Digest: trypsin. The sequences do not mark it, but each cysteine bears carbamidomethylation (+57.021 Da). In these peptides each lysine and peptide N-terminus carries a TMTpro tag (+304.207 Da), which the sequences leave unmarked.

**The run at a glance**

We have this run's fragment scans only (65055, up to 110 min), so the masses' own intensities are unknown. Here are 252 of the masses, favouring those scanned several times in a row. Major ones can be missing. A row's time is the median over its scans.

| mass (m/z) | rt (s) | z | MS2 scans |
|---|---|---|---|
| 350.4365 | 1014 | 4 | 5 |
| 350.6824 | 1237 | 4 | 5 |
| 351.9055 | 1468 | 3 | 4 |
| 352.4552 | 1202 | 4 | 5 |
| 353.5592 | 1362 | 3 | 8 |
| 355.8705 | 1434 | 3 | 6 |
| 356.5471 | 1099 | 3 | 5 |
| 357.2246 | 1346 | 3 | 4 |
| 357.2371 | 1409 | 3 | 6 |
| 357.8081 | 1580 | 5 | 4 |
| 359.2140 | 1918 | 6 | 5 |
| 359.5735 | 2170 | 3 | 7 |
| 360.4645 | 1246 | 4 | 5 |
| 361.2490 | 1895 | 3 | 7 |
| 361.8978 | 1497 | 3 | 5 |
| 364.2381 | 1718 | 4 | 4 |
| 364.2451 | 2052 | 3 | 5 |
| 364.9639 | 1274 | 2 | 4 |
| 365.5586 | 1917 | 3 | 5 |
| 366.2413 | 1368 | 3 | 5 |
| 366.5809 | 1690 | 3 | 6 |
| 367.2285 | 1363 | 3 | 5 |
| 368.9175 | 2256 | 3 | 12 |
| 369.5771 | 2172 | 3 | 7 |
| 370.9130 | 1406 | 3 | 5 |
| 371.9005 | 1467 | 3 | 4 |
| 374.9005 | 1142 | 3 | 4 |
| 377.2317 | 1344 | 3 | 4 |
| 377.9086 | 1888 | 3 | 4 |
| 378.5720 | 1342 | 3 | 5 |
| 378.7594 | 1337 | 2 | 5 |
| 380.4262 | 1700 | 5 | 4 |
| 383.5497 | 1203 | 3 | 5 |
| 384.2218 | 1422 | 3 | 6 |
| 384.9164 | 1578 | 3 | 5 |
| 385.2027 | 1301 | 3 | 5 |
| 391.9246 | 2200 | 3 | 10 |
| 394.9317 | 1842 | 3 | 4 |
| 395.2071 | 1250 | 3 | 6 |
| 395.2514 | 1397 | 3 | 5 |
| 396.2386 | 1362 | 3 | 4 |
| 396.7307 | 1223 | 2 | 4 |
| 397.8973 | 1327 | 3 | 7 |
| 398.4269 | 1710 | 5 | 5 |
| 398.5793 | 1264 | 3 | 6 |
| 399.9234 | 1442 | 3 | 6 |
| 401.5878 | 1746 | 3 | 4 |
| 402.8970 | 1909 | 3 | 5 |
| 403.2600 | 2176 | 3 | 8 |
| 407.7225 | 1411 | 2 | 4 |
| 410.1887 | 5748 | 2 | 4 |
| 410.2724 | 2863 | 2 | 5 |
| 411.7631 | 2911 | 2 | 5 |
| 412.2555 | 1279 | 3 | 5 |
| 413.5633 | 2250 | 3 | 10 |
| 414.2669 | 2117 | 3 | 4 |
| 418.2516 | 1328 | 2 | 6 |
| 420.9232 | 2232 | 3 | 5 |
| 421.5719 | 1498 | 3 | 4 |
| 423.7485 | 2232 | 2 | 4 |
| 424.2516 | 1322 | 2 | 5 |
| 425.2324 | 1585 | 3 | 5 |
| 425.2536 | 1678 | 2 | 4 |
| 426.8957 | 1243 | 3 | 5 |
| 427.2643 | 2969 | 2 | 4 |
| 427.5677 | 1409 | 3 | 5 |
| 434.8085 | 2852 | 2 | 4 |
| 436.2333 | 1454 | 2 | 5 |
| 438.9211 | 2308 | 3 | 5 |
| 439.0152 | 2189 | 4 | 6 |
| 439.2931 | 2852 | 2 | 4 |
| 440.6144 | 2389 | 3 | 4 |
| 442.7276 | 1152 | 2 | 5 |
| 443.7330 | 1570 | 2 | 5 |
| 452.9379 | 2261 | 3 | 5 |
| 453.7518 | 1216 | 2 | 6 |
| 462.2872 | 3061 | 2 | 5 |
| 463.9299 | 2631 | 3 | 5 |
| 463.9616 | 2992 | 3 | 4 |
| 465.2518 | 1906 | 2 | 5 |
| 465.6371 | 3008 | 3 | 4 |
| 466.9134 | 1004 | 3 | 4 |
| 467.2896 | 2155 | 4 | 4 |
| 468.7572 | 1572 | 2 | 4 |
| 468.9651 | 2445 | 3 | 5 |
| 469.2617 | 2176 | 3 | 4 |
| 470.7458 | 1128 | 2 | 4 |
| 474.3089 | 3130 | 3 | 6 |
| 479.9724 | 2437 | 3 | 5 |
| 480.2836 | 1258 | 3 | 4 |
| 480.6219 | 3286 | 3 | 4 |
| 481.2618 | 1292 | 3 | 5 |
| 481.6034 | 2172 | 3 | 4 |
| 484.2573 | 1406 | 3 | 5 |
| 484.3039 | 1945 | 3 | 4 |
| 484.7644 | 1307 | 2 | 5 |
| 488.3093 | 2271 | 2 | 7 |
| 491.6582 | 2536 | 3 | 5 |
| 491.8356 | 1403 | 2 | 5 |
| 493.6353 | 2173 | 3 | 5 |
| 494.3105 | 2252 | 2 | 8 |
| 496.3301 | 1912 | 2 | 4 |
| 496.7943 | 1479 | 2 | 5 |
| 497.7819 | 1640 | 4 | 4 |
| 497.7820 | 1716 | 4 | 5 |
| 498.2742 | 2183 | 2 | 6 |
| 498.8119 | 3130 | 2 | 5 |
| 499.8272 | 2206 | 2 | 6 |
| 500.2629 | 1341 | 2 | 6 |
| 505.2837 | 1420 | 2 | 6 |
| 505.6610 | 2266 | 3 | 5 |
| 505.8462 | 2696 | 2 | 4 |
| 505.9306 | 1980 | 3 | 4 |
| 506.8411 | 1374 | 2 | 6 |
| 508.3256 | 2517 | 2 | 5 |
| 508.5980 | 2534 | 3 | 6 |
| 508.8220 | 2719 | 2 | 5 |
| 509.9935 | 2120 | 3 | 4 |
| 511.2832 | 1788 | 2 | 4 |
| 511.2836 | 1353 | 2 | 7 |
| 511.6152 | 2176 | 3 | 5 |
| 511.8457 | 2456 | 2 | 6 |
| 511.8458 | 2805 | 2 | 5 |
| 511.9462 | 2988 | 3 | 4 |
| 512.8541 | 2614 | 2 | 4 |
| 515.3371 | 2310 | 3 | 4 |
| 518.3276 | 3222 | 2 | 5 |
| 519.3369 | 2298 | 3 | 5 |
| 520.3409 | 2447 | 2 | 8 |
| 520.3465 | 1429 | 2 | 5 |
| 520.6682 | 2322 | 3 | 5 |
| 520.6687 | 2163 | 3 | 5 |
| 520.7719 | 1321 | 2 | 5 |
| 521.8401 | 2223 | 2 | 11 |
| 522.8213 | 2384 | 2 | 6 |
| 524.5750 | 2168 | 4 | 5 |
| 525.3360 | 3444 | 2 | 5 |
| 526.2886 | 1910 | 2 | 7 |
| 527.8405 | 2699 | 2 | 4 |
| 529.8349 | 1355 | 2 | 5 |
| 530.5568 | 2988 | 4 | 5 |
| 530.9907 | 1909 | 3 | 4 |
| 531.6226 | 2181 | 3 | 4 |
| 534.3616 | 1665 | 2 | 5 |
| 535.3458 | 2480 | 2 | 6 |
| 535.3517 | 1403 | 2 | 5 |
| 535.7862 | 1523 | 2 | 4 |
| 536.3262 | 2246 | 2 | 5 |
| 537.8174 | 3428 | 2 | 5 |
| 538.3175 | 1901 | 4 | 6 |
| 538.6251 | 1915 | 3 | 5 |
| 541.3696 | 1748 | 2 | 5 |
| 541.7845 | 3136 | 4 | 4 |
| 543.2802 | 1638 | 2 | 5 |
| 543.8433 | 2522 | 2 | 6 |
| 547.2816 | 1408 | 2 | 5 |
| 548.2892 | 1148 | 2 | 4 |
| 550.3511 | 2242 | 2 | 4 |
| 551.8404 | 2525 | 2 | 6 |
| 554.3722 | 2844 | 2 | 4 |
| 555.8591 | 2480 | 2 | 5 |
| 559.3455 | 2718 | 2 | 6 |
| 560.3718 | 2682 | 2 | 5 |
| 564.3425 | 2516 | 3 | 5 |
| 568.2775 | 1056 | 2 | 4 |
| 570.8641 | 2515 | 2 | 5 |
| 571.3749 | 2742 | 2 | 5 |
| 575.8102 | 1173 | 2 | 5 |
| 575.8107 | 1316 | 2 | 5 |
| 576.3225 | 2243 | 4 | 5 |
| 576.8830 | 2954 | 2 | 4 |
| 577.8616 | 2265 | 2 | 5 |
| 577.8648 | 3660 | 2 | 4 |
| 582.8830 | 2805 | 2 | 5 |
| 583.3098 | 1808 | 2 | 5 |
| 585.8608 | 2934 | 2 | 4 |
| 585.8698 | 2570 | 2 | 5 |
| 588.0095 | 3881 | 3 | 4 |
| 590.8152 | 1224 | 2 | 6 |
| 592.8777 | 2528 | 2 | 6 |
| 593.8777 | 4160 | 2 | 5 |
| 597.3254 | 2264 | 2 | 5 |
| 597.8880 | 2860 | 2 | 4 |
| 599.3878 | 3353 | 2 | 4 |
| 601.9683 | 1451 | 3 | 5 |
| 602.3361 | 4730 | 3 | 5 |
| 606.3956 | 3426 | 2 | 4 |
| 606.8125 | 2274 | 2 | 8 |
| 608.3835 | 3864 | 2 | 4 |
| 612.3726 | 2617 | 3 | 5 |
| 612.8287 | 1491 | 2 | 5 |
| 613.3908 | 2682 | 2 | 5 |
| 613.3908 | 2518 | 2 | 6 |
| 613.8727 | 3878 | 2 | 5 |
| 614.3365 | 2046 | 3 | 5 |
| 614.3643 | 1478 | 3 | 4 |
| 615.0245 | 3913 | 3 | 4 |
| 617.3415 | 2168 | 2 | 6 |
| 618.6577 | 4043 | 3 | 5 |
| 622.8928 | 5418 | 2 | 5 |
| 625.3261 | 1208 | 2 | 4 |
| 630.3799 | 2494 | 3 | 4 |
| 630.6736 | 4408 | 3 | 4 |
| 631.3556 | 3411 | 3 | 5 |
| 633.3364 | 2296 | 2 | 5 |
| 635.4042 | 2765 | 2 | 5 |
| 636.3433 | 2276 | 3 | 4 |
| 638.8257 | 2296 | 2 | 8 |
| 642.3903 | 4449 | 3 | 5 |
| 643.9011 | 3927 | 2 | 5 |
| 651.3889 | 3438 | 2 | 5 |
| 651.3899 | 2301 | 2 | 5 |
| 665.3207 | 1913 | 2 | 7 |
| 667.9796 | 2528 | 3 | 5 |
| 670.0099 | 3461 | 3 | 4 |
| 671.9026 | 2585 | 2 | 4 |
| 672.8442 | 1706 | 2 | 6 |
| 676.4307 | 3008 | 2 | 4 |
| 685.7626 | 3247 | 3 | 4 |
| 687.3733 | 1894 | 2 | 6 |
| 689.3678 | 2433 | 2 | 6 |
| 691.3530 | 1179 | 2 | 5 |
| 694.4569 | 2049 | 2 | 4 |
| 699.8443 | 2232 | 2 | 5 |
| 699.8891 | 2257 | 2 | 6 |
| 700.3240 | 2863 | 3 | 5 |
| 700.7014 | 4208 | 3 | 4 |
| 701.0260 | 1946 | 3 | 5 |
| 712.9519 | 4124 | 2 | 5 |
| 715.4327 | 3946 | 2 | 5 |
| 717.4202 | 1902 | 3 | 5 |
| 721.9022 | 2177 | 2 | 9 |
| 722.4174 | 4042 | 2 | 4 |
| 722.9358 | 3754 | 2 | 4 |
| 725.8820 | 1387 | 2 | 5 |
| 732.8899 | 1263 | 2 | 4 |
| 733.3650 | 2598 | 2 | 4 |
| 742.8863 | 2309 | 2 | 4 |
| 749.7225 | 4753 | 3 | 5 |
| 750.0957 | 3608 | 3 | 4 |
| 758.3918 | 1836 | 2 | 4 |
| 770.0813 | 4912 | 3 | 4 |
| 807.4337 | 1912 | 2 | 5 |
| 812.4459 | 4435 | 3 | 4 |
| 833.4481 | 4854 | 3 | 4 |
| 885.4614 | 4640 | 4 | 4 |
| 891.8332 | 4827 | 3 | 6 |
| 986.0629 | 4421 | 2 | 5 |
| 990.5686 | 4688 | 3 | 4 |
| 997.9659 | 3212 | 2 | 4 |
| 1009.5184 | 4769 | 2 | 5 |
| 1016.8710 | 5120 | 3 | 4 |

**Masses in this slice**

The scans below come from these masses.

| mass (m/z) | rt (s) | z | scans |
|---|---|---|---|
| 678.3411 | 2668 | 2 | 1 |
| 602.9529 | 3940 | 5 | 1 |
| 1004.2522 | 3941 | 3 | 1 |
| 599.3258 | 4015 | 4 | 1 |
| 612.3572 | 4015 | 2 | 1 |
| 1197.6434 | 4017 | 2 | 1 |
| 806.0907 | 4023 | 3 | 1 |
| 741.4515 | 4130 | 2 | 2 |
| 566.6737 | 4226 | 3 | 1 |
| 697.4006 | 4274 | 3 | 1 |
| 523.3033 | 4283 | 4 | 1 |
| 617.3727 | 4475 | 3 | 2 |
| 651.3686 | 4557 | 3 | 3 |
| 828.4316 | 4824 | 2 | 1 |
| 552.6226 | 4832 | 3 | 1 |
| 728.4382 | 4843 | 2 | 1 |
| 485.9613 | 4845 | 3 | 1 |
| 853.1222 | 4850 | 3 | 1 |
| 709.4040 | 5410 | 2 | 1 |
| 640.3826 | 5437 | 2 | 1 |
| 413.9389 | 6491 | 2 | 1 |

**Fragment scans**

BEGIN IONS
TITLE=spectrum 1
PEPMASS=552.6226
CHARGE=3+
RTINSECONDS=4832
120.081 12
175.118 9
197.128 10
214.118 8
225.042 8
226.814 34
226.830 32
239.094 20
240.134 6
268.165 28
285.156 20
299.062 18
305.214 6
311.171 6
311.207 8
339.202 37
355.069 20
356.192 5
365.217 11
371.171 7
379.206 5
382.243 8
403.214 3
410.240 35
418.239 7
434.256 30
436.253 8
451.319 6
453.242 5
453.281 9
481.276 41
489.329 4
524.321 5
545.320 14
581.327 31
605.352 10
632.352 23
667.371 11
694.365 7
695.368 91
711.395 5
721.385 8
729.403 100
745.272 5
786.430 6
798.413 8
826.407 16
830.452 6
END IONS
Likeliest peptide: EFNMTPSWLAR, very high
Peak annotations:
imm(F)	120.08
y1	175.12
whole tag	305.21
internal-PSW	371.17
b1	434.26
y4	545.32
b2	581.33
y5	632.35
a3	667.37
b3	695.37
y6-18	711.40
y6	729.40
a4	798.41
b4	826.41
y7	830.45

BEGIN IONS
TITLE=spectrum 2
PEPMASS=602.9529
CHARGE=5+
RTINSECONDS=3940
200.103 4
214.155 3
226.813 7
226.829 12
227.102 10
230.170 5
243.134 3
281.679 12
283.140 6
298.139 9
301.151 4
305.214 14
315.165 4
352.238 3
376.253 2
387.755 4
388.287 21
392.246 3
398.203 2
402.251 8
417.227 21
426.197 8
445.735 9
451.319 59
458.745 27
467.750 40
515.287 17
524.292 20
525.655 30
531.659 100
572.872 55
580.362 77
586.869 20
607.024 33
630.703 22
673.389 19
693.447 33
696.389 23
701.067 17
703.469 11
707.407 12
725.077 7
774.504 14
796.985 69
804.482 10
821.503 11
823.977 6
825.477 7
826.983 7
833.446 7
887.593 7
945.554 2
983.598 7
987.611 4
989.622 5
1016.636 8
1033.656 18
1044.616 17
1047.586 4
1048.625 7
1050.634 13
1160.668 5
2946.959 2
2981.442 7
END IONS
Likeliest peptide: YIDHTLLKPEAQTAQIEK, very high
Peak annotations:
internal-AQ	200.10
internal-PE	227.10
internal-IE	243.13
y2-18^2	281.68
internal-AQT-18	283.14
internal-PEA	298.14
internal-AQT	301.15
whole tag	305.21
y4-18^2	402.25
b4^2	417.23
internal-PEAQ	426.20
y1	451.32
b5-18^2	458.75
b5^2	467.75
b6-18^2	515.29
b6^2	524.29
b8^3	531.66
y2	580.36
b10^3	607.02
b11^3	630.70
b12^3	673.39
y3	693.45
b3	696.39
b8^2	796.99
y4-17	804.48
y4	821.50
b4	833.45
b11^2	945.55
b6	1047.59
b7	1160.67

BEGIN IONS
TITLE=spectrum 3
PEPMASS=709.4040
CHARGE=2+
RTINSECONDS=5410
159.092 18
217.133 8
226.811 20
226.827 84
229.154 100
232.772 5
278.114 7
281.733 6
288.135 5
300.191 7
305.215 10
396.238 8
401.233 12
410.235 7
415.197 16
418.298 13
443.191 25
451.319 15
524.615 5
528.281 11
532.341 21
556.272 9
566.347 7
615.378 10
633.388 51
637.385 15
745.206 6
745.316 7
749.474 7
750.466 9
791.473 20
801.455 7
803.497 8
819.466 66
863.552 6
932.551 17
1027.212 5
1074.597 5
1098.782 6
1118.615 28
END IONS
Likeliest peptide: LNTWIADAPI, very high
Peak annotations:
imm(W)	159.09
y2	229.15
internal-TW	288.14
y3	300.19
whole tag	305.22
b1	418.30
b2	532.34
b3-18	615.38
b3	633.39
a4	791.47
b4-18	801.46
b4	819.47
b5	932.55
b7	1118.62

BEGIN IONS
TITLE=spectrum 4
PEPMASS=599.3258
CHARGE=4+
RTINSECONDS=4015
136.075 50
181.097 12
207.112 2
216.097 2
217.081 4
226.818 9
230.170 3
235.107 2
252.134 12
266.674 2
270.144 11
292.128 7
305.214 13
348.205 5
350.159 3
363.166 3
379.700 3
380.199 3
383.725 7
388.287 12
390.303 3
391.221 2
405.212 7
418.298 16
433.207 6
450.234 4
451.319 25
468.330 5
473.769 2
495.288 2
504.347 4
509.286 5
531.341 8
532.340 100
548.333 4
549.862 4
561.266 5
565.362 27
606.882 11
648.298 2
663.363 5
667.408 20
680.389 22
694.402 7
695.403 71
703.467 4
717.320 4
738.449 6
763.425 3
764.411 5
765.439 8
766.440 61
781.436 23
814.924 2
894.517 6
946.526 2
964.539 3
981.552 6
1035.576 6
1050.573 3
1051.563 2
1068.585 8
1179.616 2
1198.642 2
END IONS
Likeliest peptide: LNYAPTAYQSSLTDNK, very high
Peak annotations:
imm(Y)	136.08
internal-YA-28	207.11
internal-QS	216.10
internal-TD	217.08
internal-YA	235.11
internal-APT-18	252.13
internal-APT	270.14
internal-YQ	292.13
whole tag	305.21
internal-AYQ	363.17
a1	390.30
y4^2	391.22
b1	418.30
internal-YAPT	433.21
y1	451.32
a2	504.35
b2	532.34
y2-17	548.33
internal-PTAYQ	561.27
y2	565.36
internal-PTAYQS	648.30
y3-17	663.36
a3	667.41
y3	680.39
b3	695.40
a4	738.45
y4-18	763.43
y4-17	764.41
b4	766.44
y4	781.44
y12^2	814.92
y5	894.52
b6-18	946.53
b6	964.54
y6	981.55
b7	1035.58
y7-18	1050.57
y7-17	1051.56
y7	1068.59
y8-17	1179.62
b8	1198.64

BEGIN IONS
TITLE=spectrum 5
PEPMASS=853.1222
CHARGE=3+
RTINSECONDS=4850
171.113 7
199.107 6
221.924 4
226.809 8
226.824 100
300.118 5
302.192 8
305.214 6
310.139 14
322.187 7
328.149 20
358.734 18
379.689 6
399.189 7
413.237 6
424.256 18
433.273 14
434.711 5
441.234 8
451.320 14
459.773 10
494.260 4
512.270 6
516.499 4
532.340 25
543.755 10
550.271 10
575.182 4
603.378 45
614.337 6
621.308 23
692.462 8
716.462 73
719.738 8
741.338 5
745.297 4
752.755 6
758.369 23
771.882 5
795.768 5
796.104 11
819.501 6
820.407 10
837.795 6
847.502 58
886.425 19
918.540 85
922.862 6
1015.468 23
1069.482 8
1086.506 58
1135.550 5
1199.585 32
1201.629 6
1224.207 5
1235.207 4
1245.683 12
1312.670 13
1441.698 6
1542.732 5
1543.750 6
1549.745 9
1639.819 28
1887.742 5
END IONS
Likeliest peptide: QVALMAPTELLAEQHANNFR, very high
Peak annotations:
internal-VA	171.11
internal-PT	199.11
whole tag	305.21
internal-PTE-18	310.14
y2	322.19
internal-PTE	328.15
y6^2	379.69
internal-APTE	399.19
b1	433.27
internal-PTEL	441.23
b2	532.34
y9^2	543.76
y4	550.27
b3	603.38
y5	621.31
b4	716.46
y6-17	741.34
y6	758.37
y13^2	771.88
y14^2	820.41
b5	847.50
y7	886.43
b6	918.54
y8	1015.47
y9-17	1069.48
y9	1086.51
y10	1199.59
b9	1245.68
y11	1312.67
y14	1639.82

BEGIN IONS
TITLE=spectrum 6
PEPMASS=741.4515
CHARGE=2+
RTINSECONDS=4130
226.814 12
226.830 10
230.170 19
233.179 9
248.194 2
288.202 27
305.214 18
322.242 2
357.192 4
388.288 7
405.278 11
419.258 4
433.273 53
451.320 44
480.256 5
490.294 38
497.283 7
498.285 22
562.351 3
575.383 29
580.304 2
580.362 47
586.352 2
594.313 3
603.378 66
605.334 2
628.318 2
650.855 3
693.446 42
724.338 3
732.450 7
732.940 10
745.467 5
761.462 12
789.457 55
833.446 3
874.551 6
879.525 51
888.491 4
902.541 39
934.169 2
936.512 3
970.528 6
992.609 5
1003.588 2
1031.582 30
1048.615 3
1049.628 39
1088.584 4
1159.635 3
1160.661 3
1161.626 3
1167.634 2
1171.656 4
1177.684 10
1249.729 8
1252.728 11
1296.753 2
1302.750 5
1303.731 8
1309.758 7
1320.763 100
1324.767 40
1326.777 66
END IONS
Likeliest peptide: QGIWIEK, very high
Peak annotations:
whole tag	305.21
internal-GIW	357.19
a1	405.28
b1	433.27
y1	451.32
b2	490.29
y2-18	562.35
a3	575.38
y2	580.36
b3-17	586.35
b3	603.38
y3	693.45
prec-18^2	732.45
prec-17^2	732.94
a4	761.46
b4	789.46
a5	874.55
y4	879.53
b5	902.54
y5	992.61
a6	1003.59
b6	1031.58
y6	1049.63

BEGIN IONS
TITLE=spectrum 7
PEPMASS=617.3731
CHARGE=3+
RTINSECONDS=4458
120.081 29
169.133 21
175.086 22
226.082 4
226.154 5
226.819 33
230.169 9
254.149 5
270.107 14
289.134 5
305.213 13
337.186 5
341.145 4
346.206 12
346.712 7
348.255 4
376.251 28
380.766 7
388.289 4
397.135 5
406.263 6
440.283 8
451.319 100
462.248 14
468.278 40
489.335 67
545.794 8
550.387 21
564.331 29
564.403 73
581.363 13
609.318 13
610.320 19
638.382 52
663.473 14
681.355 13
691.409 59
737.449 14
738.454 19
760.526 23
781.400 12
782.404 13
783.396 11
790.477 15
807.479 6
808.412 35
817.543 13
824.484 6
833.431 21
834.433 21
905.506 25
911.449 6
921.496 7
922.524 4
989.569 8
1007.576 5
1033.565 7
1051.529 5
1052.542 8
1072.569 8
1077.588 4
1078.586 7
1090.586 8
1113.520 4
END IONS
Likeliest peptide: AIW[+15.9949]VDQGPVLK, high
Peak annotations:
internal-GPV	254.15
whole tag	305.21
a1	348.26
b1	376.25
y4^2	380.77
y1	451.32
b2	489.34
y2	564.40
y3	663.47
b3	691.41
y4	760.53
b4	790.48
y5	817.54
b5	905.51
b6	1033.57
b7-18	1072.57
b7	1090.59

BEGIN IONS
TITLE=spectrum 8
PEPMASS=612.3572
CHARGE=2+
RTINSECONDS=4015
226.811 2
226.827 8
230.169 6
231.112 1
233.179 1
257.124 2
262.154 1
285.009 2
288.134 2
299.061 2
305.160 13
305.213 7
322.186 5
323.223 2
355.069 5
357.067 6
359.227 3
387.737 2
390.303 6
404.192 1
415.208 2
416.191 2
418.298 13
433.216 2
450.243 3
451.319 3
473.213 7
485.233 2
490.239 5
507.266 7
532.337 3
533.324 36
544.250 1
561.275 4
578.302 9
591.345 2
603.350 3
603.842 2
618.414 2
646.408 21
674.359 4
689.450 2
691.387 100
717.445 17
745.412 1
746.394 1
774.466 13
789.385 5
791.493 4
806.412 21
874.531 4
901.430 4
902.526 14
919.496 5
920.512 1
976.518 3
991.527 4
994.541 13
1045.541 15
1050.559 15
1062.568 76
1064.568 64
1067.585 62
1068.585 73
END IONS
Likeliest peptide: IDLAGQFR, very high
Peak annotations:
internal-AGQ	257.12
y2-17	305.16
whole tag	305.21
y2	322.19
a1	390.30
internal-AGQF	404.19
b1	418.30
y3-17	433.22
y3	450.24
y4-17	490.24
y4	507.27
b2	533.32
y5-17	561.28
y5	578.30
prec-18^2	603.35
prec-17^2	603.84
a3	618.41
b3	646.41
y6-17	674.36
a4	689.45
y6	691.39
b4	717.45
b5	774.47
y7-17	789.39
y7	806.41
a6	874.53
b6	902.53

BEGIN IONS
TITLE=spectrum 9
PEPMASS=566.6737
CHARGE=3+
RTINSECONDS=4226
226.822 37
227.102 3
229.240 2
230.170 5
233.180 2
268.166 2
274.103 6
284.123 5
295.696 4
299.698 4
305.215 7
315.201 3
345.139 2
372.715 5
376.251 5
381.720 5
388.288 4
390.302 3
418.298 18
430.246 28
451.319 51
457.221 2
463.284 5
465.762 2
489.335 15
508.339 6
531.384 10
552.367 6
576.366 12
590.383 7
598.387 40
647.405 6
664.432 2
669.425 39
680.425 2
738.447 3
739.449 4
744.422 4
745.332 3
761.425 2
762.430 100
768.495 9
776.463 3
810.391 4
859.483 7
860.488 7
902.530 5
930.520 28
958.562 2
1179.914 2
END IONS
Likeliest peptide: IATGDPAVAFK, very high
Peak annotations:
internal-PAV	268.17
internal-TGD	274.10
internal-DPA	284.12
y2^2	299.70
whole tag	305.22
internal-ATGD	345.14
a1	390.30
b1	418.30
y1	451.32
b2	489.34
b3	590.38
y2	598.39
b4	647.41
y3	669.43
b5-18	744.42
b5	762.43
y4	768.50
b6	859.48
b6 M+1	860.49
a7	902.53
b7	930.52

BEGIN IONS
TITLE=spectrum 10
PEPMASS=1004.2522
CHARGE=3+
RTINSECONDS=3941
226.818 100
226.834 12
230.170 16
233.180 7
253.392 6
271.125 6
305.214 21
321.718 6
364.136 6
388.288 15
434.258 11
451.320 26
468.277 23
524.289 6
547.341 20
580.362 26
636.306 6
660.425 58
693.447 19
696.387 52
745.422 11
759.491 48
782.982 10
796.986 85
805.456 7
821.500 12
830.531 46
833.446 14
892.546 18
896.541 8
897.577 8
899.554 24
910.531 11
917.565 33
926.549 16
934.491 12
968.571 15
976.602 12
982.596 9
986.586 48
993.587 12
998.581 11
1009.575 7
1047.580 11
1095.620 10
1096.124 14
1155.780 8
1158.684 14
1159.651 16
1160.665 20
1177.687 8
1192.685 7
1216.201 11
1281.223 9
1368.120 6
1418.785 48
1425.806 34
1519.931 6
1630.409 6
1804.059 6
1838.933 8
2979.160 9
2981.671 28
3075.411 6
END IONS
Same neutral mass as scan 2, at another charge and at about the same time. The peaks in common include that scan's b6, b6^2, b7, b8^2, y1, y2, y3 and y4.
Likeliest peptide: YIDHTLLKPEAQTAQIEK, very high
Peak annotations:
whole tag	305.21
y1	451.32
b1	468.28
b6^2	524.29
y2	580.36
y3	693.45
b3	696.39
b8^2	796.99
a4	805.46
y4	821.50
b4	833.45
y5	892.55
b5	934.49
y12^2	982.60
y6	993.59
prec-17^3	998.58
b12^2	1009.58
b6	1047.58
b14^2	1095.62
b14^2 M+1	1096.12
b15^2	1159.65
b7	1160.67
y8	1192.69
b16^2	1216.20
y10	1418.79

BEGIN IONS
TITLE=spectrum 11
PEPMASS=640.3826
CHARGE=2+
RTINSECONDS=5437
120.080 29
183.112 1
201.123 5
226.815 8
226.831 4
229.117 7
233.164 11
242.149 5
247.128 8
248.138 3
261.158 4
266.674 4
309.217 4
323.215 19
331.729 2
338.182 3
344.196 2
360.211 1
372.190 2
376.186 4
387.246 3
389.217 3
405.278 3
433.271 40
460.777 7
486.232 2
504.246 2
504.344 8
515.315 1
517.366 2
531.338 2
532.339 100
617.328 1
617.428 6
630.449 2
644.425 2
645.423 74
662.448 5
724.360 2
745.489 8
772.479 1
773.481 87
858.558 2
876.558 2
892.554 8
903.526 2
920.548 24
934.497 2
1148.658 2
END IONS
Likeliest peptide: QVIQFIDL, very high
Peak annotations:
imm(F)	120.08
y2-18	229.12
internal-FI-28	233.16
internal-IQ	242.15
y2	247.13
internal-FI	261.16
y3	360.21
internal-FID	376.19
internal-IQF	389.22
a1	405.28
b1	433.27
internal-QFID	504.25
a2	504.34
b2-17	515.32
b2	532.34
y5-18	617.33
a3	617.43
b3	645.42
a4	745.49
b4	773.48
a5	892.55
b5-17	903.53
b5	920.55
b7	1148.66

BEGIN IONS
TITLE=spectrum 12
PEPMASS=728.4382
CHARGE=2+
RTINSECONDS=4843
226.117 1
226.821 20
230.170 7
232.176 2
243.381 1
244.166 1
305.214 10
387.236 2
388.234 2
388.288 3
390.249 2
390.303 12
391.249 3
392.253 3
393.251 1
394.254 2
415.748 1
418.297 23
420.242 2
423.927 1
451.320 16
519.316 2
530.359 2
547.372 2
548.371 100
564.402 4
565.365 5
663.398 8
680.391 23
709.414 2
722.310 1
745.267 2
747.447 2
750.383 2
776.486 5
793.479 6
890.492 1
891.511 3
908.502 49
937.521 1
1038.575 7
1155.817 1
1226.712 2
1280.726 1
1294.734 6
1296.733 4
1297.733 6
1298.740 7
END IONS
Likeliest peptide: IFDLDPK, very high
Peak annotations:
whole tag	305.21
a1	390.30
b1	418.30
y1	451.32
y2-18	530.36
y2	548.37
b2	565.37
y3	663.40
b3	680.39
y4	776.49
b4	793.48
b5-18	890.49
y5	891.51
b5	908.50
y6	1038.58

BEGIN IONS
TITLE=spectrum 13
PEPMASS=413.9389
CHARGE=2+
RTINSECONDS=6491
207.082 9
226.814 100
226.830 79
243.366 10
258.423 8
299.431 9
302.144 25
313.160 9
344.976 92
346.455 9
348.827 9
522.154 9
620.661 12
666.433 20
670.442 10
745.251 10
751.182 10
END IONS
Likeliest peptide: no confident match

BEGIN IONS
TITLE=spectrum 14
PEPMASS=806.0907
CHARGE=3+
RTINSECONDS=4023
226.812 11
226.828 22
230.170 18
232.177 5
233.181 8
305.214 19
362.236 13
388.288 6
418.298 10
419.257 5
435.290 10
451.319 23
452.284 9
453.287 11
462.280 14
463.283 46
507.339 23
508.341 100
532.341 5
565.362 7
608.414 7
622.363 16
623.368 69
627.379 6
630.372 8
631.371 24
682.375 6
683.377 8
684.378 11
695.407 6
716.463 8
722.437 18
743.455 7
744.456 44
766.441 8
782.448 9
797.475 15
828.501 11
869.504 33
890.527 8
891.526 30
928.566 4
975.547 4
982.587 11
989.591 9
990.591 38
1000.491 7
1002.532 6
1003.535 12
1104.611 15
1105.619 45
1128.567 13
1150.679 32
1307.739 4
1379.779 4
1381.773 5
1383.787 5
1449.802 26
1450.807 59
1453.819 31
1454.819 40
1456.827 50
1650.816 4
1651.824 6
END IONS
Likeliest peptide: LNYAPTAYQSSLTDNK + a sodium ion in place of a proton (+21.982 Da) (site open), low
Peak annotations:
whole tag	305.21
b1	418.30
y1	451.32
b2	532.34
y2	565.36
b3	695.41
b4	766.44
y6	1003.54
y12	1650.82
y12 M+1	1651.82

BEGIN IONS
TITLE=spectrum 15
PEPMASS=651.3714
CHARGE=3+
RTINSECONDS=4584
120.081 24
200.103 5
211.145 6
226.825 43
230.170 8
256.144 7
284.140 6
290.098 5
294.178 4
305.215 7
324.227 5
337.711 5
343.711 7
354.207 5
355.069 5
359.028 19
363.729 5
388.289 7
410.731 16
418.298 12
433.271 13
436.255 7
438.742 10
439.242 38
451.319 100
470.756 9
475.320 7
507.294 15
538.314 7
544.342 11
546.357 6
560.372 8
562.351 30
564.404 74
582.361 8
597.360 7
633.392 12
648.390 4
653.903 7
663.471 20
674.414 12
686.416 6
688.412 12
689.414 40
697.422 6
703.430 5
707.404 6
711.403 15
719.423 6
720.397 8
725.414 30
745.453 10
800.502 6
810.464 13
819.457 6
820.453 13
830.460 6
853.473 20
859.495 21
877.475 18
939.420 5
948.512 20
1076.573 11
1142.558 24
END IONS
Likeliest peptide: LGSYQSSDFVLK, very high
Peak annotations:
imm(F)	120.08
internal-SSD	290.10
whole tag	305.22
b1	418.30
y1	451.32
b2	475.32
b3-18	544.34
b3	562.35
y2	564.40
y3	663.47
a4	697.42
b4-18	707.40
b4	725.41
b5	853.47
b8	1142.56
Another precursor seems to contribute: QLQANPWVEMK (3+), giving b2 546.36, y2 582.36, b3 674.41, y3 711.40, b4 745.45, b5 859.50

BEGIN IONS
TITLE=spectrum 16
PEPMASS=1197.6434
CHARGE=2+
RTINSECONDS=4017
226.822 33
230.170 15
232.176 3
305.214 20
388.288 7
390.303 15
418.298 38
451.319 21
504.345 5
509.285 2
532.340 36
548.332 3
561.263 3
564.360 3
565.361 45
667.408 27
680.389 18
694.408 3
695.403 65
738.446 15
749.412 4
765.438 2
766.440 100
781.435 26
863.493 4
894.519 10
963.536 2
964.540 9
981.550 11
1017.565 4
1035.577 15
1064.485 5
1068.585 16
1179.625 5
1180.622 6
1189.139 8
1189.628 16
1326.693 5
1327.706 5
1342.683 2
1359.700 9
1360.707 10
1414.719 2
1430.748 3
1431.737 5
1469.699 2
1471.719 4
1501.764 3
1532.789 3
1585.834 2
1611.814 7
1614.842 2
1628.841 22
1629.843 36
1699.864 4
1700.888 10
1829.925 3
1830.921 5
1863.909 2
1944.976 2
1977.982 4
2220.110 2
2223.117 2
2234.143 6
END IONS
Same neutral mass as scan 4, at another charge and at about the same time. Shared peaks include that scan's b7, y1, y2, y3, y4, y5, y6 and y7.
Likeliest peptide: LNYAPTAYQSSLTDNK, very high
Peak annotations:
whole tag	305.21
a1	390.30
b1	418.30
y1	451.32
a2	504.35
b2	532.34
y2-17	548.33
internal-PTAYQ	561.26
y2	565.36
a3	667.41
y3	680.39
b3	695.40
a4	738.45
b4-17	749.41
b4	766.44
y4	781.44
b5	863.49
y5	894.52
y6-18	963.54
b6	964.54
y6	981.55
b7-18	1017.57
b7	1035.58
y7	1068.59
y8-17	1179.63
b8-18	1180.62
b9	1326.69
b9 M+1	1327.71
y9-17	1342.68
y9	1359.70
y9 M+1	1360.71
y10	1430.75
y12-17	1611.81
y12	1628.84
y12 M+1	1629.84
y13	1699.86
b14	1829.93
b14 M+1	1830.92

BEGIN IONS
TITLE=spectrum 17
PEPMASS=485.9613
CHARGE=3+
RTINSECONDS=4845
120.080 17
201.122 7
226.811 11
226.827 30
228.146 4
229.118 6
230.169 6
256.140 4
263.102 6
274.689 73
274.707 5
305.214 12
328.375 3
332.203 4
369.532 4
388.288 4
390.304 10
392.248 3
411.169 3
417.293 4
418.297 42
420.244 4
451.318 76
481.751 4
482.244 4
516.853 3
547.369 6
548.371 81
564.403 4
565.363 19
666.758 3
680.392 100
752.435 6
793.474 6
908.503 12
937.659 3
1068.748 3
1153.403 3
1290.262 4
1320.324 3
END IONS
Same neutral mass as scan 12, at another charge and at about the same time. The peaks in common include that scan's b1, b2, b3, b4, b5, y1 and y2.
Likeliest peptide: IFDLDPK, very high
Peak annotations:
imm(F)	120.08
internal-DL-28	201.12
internal-DL	229.12
internal-FD	263.10
y2^2	274.69
whole tag	305.21
y3^2	332.20
a1	390.30
b1	418.30
y1	451.32
y2	548.37
b2	565.36
b3	680.39
b4	793.47
b5	908.50

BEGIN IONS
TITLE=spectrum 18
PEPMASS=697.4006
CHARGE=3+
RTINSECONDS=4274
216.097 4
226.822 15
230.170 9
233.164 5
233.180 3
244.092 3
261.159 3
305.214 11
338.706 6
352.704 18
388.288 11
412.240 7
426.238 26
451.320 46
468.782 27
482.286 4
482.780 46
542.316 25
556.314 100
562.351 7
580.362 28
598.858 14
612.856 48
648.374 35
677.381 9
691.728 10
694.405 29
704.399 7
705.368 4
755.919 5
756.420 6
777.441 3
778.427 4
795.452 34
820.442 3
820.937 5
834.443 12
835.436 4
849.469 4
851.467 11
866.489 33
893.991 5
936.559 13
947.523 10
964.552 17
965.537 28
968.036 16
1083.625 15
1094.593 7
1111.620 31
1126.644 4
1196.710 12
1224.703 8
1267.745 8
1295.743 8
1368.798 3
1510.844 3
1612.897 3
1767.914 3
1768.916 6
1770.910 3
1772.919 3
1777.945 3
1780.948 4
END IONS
Likeliest peptide: RNEFIFIATNEK, very high
Peak annotations:
internal-TN	216.10
internal-FI-28	233.16
internal-NE	244.09
internal-FI	261.16
whole tag	305.21
b3^2	352.70
b4^2	426.24
y1	451.32
b5^2	482.78
b6^2	556.31
y2-18	562.35
y2	580.36
b7^2	612.86
b8^2	648.37
y3-17	677.38
prec-17^3	691.73
y3	694.41
b3	704.40
b10^2	755.92
b10^2 M+1	756.42
y4-18	777.44
y4-17	778.43
y4	795.45
b11^2	820.44
b11^2 M+1	820.94
b4-17	834.44
y5-17	849.47
b4	851.47
y5	866.49
a5	936.56
b5-17	947.52
b5	964.55
a6	1083.63
b6-17	1094.59
b6	1111.62
y7	1126.64
a7	1196.71
b7	1224.70
a8	1267.75
b8	1295.74
b10	1510.84

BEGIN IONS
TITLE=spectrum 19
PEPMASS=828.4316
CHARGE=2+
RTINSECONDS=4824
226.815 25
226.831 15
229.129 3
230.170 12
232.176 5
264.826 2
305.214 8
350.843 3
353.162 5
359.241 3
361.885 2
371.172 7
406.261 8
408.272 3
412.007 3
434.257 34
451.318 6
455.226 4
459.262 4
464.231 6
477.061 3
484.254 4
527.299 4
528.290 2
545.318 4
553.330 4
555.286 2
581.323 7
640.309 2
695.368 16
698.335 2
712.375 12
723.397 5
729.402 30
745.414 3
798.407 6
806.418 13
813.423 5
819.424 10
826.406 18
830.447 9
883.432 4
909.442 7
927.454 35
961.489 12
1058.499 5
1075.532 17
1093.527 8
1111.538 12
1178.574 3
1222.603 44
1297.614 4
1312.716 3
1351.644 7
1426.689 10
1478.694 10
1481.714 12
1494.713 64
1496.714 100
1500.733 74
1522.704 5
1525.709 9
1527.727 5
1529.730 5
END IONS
Same neutral mass as scan 1, in a different charge state and at about the same time. The peaks in common include that scan's b1, b2, b3, b4, y4, y6 and y7.
Likeliest peptide: EFNMTPSWLAR, very high
Peak annotations:
y2-17	229.13
whole tag	305.21
internal-PSW-18	353.16
y3	359.24
internal-PSW	371.17
a1	406.26
b1	434.26
internal-PSWL	484.25
y4-17	528.29
y4	545.32
a2	553.33
b2	581.32
b3	695.37
y6-17	712.38
y6	729.40
a4	798.41
y7-17	813.42
prec-18^2	819.42
b4	826.41
y7	830.45
b5-18	909.44
b5	927.45
y8	961.49
y9-17	1058.50
y9	1075.53
b7-18	1093.53
b7	1111.54
y10	1222.60
b8	1297.61

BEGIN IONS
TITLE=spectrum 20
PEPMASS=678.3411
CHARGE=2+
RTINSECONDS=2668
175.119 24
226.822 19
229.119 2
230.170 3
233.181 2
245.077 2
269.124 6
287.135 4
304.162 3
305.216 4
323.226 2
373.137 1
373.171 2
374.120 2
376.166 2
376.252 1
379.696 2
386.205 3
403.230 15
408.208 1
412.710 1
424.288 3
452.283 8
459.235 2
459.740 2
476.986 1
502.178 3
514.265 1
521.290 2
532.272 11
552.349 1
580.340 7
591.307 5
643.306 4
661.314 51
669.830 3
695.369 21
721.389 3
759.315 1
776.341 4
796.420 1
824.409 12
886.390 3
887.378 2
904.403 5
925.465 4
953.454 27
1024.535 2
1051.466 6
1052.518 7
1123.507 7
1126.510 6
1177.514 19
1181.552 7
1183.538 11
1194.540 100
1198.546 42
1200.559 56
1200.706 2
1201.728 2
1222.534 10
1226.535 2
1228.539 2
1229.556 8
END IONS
Likeliest peptide: FQDEEVQ[+0.9840]R, very high
Peak annotations:
y1	175.12
y2-17	287.14
y2	304.16
whole tag	305.22
internal-QDE	373.14
internal-DEE	374.12
y3-17	386.21
y3	403.23
a1	424.29
b1	452.28
internal-QDEE	502.18
y4-18	514.27
y4	532.27
a2	552.35
b2	580.34
y5-18	643.31
y5	661.31
prec-17^2	669.83
b3	695.37
y6-17	759.32
y6	776.34
a4	796.42
b4	824.41
y7-18	886.39
y7-17	887.38
y7	904.40
b5	953.45
b6	1052.52

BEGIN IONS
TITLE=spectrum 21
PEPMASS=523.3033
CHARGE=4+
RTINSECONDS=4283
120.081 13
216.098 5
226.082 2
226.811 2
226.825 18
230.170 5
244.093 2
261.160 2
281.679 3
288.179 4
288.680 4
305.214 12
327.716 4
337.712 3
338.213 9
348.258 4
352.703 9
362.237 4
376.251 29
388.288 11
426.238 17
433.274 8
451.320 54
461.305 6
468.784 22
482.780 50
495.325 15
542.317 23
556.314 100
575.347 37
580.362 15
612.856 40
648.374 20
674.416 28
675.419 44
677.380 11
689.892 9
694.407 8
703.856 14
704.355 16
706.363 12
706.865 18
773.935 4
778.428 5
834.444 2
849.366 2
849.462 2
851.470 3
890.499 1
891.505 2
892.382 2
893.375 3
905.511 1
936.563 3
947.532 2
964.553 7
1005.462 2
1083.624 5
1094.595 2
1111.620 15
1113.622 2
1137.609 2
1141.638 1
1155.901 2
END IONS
The same neutral mass as scan 18, in a different charge state and at about the same time. Shared peaks include scan 18's b5^2, b6, b6^2, b7^2, b8^2, y1, y2 and y3.
Likeliest peptide: RNEFIFIATNEK, very high
Peak annotations:
imm(F)	120.08
internal-TN	216.10
internal-NE-18	226.08
internal-NE	244.09
internal-FI	261.16
y2-18^2	281.68
whole tag	305.21
b3^2	352.70
b4^2	426.24
y1	451.32
b5^2	482.78
b6^2	556.31
y2	580.36
b7^2	612.86
b8^2	648.37
y3-17	677.38
b9-18^2	689.89
y3	694.41
y4-17	778.43
b4-17	834.44
y5-17	849.46
b4	851.47
a5	936.56
b5-17	947.53
b5	964.55
a6	1083.62
b6-17	1094.60
b6	1111.62

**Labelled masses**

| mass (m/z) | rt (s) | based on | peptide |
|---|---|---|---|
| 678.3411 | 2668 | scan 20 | FQDEEVQ[+0.9840]R |
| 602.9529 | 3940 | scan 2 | YIDHTLLKPEAQTAQIEK |
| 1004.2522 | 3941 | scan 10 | YIDHTLLKPEAQTAQIEK |
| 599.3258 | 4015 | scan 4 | LNYAPTAYQSSLTDNK |
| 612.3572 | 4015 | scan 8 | IDLAGQFR |
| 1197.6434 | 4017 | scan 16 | LNYAPTAYQSSLTDNK |
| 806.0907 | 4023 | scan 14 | LNYAPTAYQSSLTDNK with a sodium ion in place of a proton (+21.982 Da) (unlocalised) (only a guess) |
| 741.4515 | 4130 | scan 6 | QGIWIEK |
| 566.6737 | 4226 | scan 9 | IATGDPAVAFK |
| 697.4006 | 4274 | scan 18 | RNEFIFIATNEK |
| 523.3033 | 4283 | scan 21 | RNEFIFIATNEK |
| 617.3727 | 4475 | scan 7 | AIW[+15.9949]VDQGPVLK |
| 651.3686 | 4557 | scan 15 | LGSYQSSDFVLK |
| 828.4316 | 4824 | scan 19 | EFNMTPSWLAR |
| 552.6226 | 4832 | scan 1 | EFNMTPSWLAR |
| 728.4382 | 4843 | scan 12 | IFDLDPK |
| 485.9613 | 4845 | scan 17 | IFDLDPK |
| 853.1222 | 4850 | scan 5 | QVALMAPTELLAEQHANNFR |
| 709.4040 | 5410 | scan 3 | LNTWIADAPI |
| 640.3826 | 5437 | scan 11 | QVIQFIDL |
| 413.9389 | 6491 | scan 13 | unknown |